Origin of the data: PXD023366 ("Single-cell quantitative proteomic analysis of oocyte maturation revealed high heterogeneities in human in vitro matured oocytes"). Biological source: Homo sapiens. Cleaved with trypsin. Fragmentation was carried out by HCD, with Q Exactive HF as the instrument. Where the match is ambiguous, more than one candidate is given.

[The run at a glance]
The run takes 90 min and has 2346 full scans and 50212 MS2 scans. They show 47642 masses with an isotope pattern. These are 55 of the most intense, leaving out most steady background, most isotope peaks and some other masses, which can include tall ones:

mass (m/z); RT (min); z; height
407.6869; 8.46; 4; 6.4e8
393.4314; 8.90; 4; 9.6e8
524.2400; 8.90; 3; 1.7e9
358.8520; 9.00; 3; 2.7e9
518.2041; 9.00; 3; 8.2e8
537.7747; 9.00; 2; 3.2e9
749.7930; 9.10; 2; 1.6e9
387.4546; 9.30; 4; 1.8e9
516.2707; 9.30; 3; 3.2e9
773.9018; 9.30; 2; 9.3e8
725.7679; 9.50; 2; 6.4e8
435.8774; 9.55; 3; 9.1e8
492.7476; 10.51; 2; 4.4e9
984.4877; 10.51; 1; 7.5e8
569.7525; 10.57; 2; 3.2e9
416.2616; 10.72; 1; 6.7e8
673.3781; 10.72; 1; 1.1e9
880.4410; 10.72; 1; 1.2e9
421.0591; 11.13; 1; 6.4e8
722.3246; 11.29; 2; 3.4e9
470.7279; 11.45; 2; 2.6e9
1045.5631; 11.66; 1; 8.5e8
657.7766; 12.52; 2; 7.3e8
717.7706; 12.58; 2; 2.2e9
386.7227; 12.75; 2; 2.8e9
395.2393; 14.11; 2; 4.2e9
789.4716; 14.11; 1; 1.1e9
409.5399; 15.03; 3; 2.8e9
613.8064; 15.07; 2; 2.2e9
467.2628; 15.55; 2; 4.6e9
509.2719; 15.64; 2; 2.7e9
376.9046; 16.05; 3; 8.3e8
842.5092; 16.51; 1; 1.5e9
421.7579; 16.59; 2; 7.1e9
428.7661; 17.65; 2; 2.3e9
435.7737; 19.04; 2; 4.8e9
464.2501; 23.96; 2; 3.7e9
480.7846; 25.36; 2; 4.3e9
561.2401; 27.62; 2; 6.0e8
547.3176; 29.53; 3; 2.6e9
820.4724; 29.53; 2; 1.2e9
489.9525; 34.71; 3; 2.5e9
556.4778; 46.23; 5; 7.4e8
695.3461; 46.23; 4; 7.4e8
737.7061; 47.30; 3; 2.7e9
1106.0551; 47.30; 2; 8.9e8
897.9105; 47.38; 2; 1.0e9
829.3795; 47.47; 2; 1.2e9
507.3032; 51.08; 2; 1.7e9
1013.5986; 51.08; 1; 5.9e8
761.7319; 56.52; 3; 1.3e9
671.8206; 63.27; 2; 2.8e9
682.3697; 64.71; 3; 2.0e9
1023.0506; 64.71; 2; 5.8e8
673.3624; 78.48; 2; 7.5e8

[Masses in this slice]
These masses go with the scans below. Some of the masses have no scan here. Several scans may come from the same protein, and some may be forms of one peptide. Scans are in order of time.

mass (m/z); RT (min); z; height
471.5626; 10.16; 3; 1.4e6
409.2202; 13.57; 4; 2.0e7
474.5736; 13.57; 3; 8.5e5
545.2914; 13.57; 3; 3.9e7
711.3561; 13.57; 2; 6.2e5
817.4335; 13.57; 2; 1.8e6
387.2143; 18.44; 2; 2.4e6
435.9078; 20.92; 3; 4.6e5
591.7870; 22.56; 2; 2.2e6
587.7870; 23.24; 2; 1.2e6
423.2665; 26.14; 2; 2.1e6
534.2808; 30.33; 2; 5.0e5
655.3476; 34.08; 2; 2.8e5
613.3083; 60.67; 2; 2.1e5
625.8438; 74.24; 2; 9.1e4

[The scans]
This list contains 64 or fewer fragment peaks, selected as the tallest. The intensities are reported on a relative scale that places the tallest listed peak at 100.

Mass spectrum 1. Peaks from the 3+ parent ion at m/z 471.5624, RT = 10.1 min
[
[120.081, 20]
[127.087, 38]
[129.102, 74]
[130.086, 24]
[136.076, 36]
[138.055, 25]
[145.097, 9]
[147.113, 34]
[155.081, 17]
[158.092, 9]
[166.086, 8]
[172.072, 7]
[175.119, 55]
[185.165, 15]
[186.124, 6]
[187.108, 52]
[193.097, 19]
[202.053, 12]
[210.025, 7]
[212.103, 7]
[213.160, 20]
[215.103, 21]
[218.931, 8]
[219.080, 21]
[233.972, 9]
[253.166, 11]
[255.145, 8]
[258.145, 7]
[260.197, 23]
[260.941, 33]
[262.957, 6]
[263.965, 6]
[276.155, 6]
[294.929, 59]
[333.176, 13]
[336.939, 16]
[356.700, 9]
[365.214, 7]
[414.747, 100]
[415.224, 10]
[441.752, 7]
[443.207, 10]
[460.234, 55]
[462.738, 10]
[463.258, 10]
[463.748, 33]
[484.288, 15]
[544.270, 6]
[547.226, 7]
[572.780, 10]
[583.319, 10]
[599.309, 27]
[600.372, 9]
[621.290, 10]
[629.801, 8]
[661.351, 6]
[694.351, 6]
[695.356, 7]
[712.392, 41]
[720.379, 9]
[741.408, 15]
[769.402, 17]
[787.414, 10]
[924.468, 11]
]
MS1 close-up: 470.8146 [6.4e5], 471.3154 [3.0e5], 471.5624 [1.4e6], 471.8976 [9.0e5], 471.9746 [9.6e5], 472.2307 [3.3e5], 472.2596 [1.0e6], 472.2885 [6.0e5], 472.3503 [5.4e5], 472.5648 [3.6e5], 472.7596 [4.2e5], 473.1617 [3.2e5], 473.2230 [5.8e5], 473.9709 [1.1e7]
Hits: {"GPNGYGFHLHGEK": "very strong"}
Source protein: Na(+)/H(+) exchange regulatory cofactor NHE-RF1 (NHERF1, O14745)
Assignments:
* 120.08 = immonium F
* 127.09 = a(2)
* 129.10 = y(1)-H2O
* 130.09 = y(1)-NH3
* 136.08 = immonium Y
* 147.11 = y(1)
* 155.08 = b(2)
* 258.15 = y(2)-H2O
* 276.16 = y(2)
* 333.18 = y(3)
* 462.74 = y(8)(2+)
* 544.27 = y(9)(2+)
* 572.78 = y(10)(2+)
* 583.32 = y(5)
* 621.29 = y(11)-NH3(2+)
* 629.80 = y(11)(2+)
* 720.38 = y(6)
* 924.47 = y(8)

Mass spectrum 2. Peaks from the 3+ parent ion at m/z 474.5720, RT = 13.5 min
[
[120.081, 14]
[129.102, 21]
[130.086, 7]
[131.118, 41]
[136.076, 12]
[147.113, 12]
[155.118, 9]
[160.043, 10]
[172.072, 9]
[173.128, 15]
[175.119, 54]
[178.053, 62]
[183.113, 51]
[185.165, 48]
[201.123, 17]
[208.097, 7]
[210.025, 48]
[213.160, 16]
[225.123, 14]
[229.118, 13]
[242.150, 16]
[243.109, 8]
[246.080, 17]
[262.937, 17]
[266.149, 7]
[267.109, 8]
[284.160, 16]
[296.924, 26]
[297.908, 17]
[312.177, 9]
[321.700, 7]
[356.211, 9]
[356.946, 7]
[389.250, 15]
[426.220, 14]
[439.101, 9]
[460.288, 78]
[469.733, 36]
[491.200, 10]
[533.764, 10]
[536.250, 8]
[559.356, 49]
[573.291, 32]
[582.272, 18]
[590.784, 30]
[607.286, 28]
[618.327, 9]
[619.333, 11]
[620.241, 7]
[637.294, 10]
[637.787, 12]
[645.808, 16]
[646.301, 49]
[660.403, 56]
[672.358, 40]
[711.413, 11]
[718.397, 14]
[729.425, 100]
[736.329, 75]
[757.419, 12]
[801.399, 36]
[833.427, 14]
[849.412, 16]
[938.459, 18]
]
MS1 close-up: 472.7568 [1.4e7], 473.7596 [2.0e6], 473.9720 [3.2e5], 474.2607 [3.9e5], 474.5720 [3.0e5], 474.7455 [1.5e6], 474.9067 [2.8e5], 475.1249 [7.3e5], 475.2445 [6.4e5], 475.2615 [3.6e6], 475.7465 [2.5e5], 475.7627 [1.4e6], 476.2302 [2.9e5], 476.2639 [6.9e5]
Hits: {"LQNGAHEVFNHR": "very strong"}
Source protein: Quinone oxidoreductase (CRYZ, Q08257)
Assignments:
* 120.08 = immonium F
* 175.12 = y(1)
* 225.12 = b(2)-NH3
* 242.15 = b(2)
* 243.11 = int NGA
* 312.18 = y(2)
* 426.22 = y(3)
* 469.73 = y(7)(2+)
* 533.76 = y(9)(2+)
* 573.29 = y(4)
* 582.27 = y(10)-NH3(2+)
* 590.78 = y(10)(2+)
* 645.81 = y(11)-H2O(2+)
* 646.30 = y(11)-NH3(2+)
* 672.36 = y(5)
* 801.40 = y(6)
* 938.46 = y(7)

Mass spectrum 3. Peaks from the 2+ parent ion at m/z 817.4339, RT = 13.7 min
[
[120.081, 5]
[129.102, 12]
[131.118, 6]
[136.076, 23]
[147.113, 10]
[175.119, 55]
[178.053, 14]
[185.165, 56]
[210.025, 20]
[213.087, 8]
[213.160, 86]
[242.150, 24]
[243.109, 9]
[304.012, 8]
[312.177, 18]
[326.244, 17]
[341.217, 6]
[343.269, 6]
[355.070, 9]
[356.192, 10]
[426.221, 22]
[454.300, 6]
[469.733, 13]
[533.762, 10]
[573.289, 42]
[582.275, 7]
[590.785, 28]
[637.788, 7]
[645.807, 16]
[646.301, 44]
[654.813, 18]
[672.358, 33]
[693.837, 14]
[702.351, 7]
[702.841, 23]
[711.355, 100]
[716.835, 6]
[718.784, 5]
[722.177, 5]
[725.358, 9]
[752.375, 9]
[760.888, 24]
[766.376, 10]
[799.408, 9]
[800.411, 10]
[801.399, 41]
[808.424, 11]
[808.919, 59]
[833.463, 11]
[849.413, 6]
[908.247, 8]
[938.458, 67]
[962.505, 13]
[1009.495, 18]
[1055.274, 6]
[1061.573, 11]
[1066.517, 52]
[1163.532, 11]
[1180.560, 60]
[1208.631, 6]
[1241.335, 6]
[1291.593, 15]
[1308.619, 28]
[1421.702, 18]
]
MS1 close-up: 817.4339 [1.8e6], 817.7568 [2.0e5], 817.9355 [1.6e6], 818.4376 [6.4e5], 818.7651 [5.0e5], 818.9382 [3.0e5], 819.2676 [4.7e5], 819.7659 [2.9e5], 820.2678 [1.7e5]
Relative to scan 2, the neutral mass is about 212.16 Da heavier. The two peak together, so the shorter may have broken off the longer in the ion source. Shared peaks include scan 2's y(3), y(4), y(5), y(6), y(7), y(7)(2+), y(9)(2+) and y(10)(2+). Shifted by that mass: scan 2's b(2) to 454.30 (b(4) here).
Hits: {"IVLQNGAHEVFNHR": "very strong"}
Source protein: Quinone oxidoreductase (CRYZ, Q08257)
Assignments:
* 120.08 = immonium F
* 175.12 = y(1)
* 185.17 = a(2)
* 213.16 = b(2)
* 242.15 = int LQ
* 243.11 = int QN
* 312.18 = y(2)
* 326.24 = b(3)
* 341.22 = int VLQ
* 356.19 = int LQN
* 426.22 = y(3)
* 454.30 = b(4)
* 469.73 = y(7)(2+)
* 533.76 = y(9)(2+)
* 573.29 = y(4)
* 582.28 = y(10)-NH3(2+)
* 590.79 = y(10)(2+)
* 645.81 = y(11)-H2O(2+)
* 646.30 = y(11)-NH3(2+)
* 654.81 = y(11)(2+)
* 672.36 = y(5)
* 702.35 = y(12)-H2O(2+)
* 702.84 = y(12)-NH3(2+)
* 711.36 = y(12)(2+)
* 752.38 = y(13)-NH3(2+)
* 760.89 = y(13)(2+)
* 801.40 = y(6)
* 808.42 = precursor-H2O(2+)
* 808.92 = precursor-NH3(2+)
* 833.46 = b(8)
* 938.46 = y(7)
* 962.51 = b(9)
* 1009.50 = y(8)
* 1061.57 = b(10)
* 1066.52 = y(9)
* 1163.53 = y(10)-NH3
* 1180.56 = y(10)
* 1208.63 = b(11)
* 1291.59 = y(11)-NH3
* 1308.62 = y(11)
* 1421.70 = y(12)

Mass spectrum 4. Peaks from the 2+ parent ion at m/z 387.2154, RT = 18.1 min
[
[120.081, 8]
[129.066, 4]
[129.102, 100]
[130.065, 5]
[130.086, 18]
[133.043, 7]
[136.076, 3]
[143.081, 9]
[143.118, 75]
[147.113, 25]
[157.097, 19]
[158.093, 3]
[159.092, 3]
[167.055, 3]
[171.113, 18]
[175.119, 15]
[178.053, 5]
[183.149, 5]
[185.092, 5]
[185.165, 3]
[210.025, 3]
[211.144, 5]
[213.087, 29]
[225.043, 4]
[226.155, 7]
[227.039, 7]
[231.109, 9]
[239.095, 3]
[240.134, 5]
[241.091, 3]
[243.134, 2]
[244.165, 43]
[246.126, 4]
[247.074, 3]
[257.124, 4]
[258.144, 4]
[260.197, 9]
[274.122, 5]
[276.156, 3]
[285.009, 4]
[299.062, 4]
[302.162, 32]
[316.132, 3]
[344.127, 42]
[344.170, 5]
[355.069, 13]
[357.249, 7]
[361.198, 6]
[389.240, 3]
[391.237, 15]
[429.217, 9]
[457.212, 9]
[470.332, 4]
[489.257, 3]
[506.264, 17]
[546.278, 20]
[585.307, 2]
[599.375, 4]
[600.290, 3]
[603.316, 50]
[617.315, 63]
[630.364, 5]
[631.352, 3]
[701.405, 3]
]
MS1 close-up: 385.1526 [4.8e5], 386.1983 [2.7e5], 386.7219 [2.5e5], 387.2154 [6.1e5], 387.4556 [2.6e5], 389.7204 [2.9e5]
Hits: {"AVPDMLK": "very strong"}
Source protein: Tudor and KH domain-containing protein (TDRKH, Q9Y2W6)
Assignments:
* 129.10 = y(1)-H2O
* 130.09 = y(1)-NH3
* 143.12 = a(2)
* 147.11 = y(1)
* 171.11 = b(2)
* 260.20 = y(2)
* 302.16 = y(5)(2+)
* 344.13 = int PDM
* 391.24 = y(3)
* 457.21 = int PDML
* 506.26 = y(4)
* 585.31 = y(5)-H2O
* 603.32 = y(5)

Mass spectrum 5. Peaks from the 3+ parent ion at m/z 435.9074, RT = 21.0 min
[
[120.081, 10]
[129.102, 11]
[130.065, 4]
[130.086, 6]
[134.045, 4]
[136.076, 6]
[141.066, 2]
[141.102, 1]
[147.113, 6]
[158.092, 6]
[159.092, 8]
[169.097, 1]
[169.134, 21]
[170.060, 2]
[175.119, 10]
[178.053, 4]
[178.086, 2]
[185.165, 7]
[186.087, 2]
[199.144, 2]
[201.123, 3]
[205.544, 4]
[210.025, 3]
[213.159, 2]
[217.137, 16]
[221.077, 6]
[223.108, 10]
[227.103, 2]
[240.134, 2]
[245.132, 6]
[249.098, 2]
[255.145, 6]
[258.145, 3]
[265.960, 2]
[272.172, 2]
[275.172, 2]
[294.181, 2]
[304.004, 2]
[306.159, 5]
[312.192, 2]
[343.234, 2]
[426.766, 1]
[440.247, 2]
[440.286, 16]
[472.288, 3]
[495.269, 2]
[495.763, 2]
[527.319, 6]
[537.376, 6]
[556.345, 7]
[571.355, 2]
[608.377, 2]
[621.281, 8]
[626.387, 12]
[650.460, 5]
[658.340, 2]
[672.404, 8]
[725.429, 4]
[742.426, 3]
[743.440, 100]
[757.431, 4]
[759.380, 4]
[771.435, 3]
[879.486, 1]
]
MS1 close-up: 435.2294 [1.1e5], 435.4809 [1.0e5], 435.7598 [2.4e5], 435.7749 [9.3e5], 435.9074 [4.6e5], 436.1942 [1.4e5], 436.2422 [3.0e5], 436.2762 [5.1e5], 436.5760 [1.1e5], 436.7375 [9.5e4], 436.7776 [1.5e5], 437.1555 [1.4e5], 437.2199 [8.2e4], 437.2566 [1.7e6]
Hits: {"NALQHWPALQK": "strong"}
Source protein: Bifunctional peptidase and (3S)-lysyl hydroxylase JMJD7 (JMJD7, P0C870) (or a close relative)
Assignments:
* 129.10 = y(1)-H2O
* 130.09 = y(1)-NH3
* 147.11 = y(1)
* 158.09 = a(2)
* 159.09 = immonium W
* 186.09 = b(2)
* 258.15 = y(2)-NH3
* 275.17 = y(2)
* 440.25 = y(7)(2+)
* 495.76 = y(8)-NH3(2+)
* 556.35 = y(5)
* 742.43 = y(6)
* 879.49 = y(7)

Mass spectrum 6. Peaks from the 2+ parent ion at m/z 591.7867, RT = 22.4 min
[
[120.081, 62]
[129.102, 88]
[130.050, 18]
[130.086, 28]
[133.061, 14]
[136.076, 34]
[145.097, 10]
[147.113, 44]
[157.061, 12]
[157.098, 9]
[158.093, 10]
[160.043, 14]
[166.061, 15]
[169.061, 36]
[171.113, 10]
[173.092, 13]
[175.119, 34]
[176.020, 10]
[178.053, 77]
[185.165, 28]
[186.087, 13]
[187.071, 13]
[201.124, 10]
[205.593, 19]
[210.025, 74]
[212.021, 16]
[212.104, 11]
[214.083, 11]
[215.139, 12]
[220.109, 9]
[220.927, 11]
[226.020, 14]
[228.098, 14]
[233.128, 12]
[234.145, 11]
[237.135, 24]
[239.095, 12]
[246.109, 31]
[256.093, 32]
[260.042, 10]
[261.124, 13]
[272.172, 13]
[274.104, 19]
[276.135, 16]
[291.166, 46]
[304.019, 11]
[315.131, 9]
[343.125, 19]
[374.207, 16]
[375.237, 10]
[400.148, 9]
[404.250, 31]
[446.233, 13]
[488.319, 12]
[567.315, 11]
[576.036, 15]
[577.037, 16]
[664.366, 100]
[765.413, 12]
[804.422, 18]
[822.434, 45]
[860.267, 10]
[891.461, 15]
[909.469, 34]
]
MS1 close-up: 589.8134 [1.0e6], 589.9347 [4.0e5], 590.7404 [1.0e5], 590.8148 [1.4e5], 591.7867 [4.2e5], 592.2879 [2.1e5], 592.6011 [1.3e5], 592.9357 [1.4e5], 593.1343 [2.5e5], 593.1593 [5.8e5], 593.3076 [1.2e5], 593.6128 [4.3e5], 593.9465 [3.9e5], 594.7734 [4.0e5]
Hits: {"[Acetyl]-SGSSGTPYLGSK": "very strong"}
Source protein: Protein LSM14 homolog B (LSM14B, Q9BX40)
Assignments:
* 129.10 = y(1)-H2O
* 130.05 = b(1)
* 130.09 = y(1)-NH3
* 136.08 = immonium Y
* 147.11 = y(1)
* 169.06 = b(2)-H2O
* 171.11 = int LG
* 187.07 = b(2)
* 233.13 = int PY-CO
* 234.15 = y(2)
* 246.11 = a(3)
* 256.09 = b(3)-H2O
* 261.12 = int PY
* 274.10 = b(3)
* 291.17 = y(3)
* 343.13 = b(4)-H2O
* 374.21 = y(7)-H2O(2+)
* 400.15 = b(5)-H2O
* 404.25 = y(4)
* 446.23 = y(9)-H2O(2+)
* 567.32 = y(5)
* 664.37 = y(6)
* 765.41 = y(7)
* 804.42 = y(8)-H2O
* 822.43 = y(8)
* 891.46 = y(9)-H2O
* 909.47 = y(9)

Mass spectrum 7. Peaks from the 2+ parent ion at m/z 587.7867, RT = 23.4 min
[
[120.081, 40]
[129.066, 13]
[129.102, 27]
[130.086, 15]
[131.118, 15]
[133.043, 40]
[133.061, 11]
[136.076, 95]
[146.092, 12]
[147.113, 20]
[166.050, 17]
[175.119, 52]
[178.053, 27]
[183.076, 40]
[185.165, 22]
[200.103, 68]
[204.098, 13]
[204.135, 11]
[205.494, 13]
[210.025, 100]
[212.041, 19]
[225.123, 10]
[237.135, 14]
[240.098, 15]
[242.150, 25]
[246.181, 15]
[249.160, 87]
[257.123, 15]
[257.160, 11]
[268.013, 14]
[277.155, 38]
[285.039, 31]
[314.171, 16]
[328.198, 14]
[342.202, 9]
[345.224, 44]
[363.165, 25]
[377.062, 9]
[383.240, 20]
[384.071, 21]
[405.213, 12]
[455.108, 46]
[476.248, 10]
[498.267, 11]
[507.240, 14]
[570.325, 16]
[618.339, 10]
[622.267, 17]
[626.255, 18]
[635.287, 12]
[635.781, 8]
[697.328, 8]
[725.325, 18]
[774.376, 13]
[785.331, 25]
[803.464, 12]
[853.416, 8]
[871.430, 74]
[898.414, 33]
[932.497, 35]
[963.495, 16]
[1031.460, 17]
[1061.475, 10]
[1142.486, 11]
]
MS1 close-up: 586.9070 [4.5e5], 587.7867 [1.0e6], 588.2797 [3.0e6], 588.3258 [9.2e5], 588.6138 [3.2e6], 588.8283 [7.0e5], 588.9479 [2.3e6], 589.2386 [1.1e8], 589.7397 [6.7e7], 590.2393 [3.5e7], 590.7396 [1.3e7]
Hits: {"IYLYDTSN[Deamidated]GK": "moderate"}
Source protein: Tudor and KH domain-containing protein (TDRKH, Q9Y2W6), if the peptide is right
Assignments:
* 129.10 = y(1)-H2O
* 130.09 = y(1)-NH3
* 136.08 = immonium Y
* 147.11 = y(1)
* 204.14 = y(2)
* 249.16 = a(2)
* 277.16 = b(2)
* 507.24 = y(5)
* 622.27 = y(6)
* 785.33 = y(7)
* 898.41 = y(8)
* 1061.48 = y(9)

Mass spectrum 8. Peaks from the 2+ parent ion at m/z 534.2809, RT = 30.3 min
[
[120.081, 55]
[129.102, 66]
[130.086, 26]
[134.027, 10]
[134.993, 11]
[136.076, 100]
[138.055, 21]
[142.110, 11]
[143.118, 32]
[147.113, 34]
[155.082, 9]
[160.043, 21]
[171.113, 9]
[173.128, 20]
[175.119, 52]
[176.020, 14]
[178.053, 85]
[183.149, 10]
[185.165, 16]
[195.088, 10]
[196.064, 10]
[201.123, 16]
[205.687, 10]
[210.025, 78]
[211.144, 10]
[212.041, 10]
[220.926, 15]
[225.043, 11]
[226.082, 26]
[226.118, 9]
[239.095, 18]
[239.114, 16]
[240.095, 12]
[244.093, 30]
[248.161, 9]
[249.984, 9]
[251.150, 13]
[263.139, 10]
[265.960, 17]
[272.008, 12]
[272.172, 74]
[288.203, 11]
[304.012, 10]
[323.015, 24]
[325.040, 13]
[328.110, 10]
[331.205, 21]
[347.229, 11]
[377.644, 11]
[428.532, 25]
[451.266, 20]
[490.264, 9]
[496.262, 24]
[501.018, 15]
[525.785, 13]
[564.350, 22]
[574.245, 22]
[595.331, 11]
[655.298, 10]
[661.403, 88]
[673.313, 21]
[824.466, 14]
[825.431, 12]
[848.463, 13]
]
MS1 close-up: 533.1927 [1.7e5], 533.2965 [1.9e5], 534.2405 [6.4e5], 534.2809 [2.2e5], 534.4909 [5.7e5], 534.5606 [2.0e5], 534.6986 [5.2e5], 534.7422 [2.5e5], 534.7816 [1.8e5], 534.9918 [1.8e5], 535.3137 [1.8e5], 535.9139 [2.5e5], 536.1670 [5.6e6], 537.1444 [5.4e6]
Hits: {"ENYPLYIR": "very strong"}
Source protein: Trafficking protein particle complex subunit 2-like protein (TRAPPC2L, Q9UL33)
Assignments:
* 136.08 = immonium Y
* 175.12 = y(1)
* 226.08 = b(2)-H2O
* 244.09 = b(2)
* 288.20 = y(2)
* 331.21 = y(5)(2+)
* 451.27 = y(3)
* 564.35 = y(4)
* 661.40 = y(5)
* 824.47 = y(6)

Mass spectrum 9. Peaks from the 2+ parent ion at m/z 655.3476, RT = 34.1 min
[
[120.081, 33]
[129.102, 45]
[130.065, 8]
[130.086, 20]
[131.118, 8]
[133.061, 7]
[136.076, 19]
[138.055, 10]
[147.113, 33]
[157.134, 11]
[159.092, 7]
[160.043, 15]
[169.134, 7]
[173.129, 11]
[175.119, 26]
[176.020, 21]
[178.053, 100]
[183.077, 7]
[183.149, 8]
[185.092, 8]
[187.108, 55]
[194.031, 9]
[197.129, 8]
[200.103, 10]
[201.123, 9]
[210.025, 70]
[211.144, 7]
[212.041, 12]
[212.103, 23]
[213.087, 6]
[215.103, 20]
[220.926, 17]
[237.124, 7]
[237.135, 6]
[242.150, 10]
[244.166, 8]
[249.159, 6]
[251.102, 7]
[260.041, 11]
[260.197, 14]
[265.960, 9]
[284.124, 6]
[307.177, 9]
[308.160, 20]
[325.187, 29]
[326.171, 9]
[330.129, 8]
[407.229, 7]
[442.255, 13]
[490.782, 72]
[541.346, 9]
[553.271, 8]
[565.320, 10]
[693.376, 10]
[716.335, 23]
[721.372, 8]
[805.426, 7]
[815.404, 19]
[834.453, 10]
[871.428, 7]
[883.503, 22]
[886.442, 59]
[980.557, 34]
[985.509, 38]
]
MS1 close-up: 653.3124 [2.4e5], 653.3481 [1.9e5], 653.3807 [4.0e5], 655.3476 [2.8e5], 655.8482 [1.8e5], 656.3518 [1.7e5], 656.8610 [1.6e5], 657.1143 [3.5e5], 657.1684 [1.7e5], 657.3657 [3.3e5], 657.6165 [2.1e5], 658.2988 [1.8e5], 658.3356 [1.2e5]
Hits: {"NPLVAVYYTNR": "very strong"}
Source protein: E3 ubiquitin-protein ligase CHIP (STUB1, Q9UNE7)
Assignments:
* 136.08 = immonium Y
* 175.12 = y(1)
* 212.10 = b(2)
* 307.18 = b(3)-H2O
* 308.16 = b(3)-NH3
* 325.19 = b(3)
* 407.23 = b(4)-NH3
* 553.27 = y(4)
* 716.34 = y(5)
* 815.40 = y(6)
* 886.44 = y(7)
* 985.51 = y(8)

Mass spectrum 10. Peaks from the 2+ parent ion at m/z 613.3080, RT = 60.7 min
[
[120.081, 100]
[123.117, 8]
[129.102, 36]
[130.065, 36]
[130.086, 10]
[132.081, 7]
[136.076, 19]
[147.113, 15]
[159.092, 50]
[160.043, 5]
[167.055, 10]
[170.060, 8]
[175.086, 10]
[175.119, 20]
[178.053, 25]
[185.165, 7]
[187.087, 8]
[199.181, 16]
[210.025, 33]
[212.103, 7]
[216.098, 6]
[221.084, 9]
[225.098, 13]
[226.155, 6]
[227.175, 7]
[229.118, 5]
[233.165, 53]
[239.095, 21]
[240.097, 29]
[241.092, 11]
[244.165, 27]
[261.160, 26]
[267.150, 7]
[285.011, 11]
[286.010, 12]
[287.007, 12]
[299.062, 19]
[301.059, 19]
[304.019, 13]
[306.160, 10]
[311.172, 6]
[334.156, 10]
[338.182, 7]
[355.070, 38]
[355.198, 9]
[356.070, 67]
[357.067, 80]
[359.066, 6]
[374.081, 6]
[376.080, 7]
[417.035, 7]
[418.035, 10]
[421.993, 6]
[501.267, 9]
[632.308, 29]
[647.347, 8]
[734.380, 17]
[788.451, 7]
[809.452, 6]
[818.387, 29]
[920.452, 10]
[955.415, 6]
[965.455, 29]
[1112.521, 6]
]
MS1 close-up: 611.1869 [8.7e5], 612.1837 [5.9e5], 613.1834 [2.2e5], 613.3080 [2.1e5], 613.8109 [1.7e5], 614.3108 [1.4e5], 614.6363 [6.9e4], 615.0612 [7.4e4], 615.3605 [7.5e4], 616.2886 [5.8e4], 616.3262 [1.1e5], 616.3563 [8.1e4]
Hits: {"LFFWMQEPK": "very strong"}
Source protein: Proteasomal ubiquitin receptor ADRM1 (ADRM1, Q16186)
Assignments:
* 120.08 = immonium F
* 129.10 = y(1)-H2O
* 130.09 = y(1)-NH3
* 147.11 = y(1)
* 159.09 = immonium W
* 226.16 = y(2)-H2O
* 233.17 = a(2)
* 244.17 = y(2)
* 261.16 = b(2)
* 355.20 = y(3)-H2O
* 501.27 = y(4)
* 632.31 = y(5)
* 818.39 = y(6)
* 965.46 = y(7)
* 1112.52 = y(8)

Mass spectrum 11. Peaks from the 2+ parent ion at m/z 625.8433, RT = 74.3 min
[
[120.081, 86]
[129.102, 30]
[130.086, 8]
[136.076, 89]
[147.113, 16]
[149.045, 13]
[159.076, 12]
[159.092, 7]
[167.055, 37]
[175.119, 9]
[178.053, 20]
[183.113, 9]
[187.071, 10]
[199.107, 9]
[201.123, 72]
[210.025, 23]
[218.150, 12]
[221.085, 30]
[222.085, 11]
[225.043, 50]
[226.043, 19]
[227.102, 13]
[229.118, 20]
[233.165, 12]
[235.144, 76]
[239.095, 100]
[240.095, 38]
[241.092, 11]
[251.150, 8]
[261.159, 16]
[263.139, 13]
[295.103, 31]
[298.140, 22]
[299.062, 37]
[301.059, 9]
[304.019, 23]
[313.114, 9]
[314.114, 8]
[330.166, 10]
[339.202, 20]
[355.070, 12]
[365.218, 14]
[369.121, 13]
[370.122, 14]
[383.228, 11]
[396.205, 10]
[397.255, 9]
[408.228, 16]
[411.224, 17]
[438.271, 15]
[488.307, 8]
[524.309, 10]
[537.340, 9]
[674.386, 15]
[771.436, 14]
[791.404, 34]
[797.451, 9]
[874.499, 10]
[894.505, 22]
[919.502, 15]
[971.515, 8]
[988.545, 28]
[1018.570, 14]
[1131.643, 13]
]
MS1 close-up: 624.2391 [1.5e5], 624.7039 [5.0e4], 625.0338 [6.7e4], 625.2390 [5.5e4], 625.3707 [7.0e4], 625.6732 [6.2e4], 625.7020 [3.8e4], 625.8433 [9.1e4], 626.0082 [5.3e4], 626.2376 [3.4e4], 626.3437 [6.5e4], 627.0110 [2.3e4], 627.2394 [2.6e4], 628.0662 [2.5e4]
Hits: {"YVNSIWDLLK": "very strong"}
Source protein: Cullin-3 (CUL3, Q13618)
Assignments:
* 129.10 = y(1)-H2O
* 130.09 = y(1)-NH3
* 136.08 = immonium Y
* 147.11 = y(1)
* 159.09 = immonium W
* 235.14 = a(2)
* 263.14 = b(2)
* 488.31 = y(4)
* 674.39 = y(5)
* 874.50 = y(7)
* 971.52 = y(8)-NH3
* 988.55 = y(8)

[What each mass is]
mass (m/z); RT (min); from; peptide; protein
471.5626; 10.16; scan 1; GPNGYGFHLHGEK; NHERF1
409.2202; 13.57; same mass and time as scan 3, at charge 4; IVLQNGAHEVFNHR; CRYZ
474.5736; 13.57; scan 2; LQNGAHEVFNHR; CRYZ
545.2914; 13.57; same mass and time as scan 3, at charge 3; IVLQNGAHEVFNHR; CRYZ
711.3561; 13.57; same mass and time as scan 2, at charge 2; LQNGAHEVFNHR; CRYZ
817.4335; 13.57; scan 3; IVLQNGAHEVFNHR; CRYZ
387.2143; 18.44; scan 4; AVPDMLK; TDRKH
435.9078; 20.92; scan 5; NALQHWPALQK; JMJD7 (or a close relative)
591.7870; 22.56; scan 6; [Acetyl]-SGSSGTPYLGSK; LSM14B
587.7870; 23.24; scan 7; IYLYDTSN[Deamidated]GK (uncertain); TDRKH, if the peptide is right
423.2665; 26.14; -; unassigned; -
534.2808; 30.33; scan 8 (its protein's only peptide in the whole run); ENYPLYIR; TRAPPC2L (rests on one peptide)
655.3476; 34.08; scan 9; NPLVAVYYTNR; STUB1
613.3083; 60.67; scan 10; LFFWMQEPK; ADRM1
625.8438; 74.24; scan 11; YVNSIWDLLK; CUL3

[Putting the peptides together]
- Scans 2 and 3: 2 peptides of Quinone oxidoreductase (CRYZ, Q08257). These scans cover residues 188-201 of its 329 residues.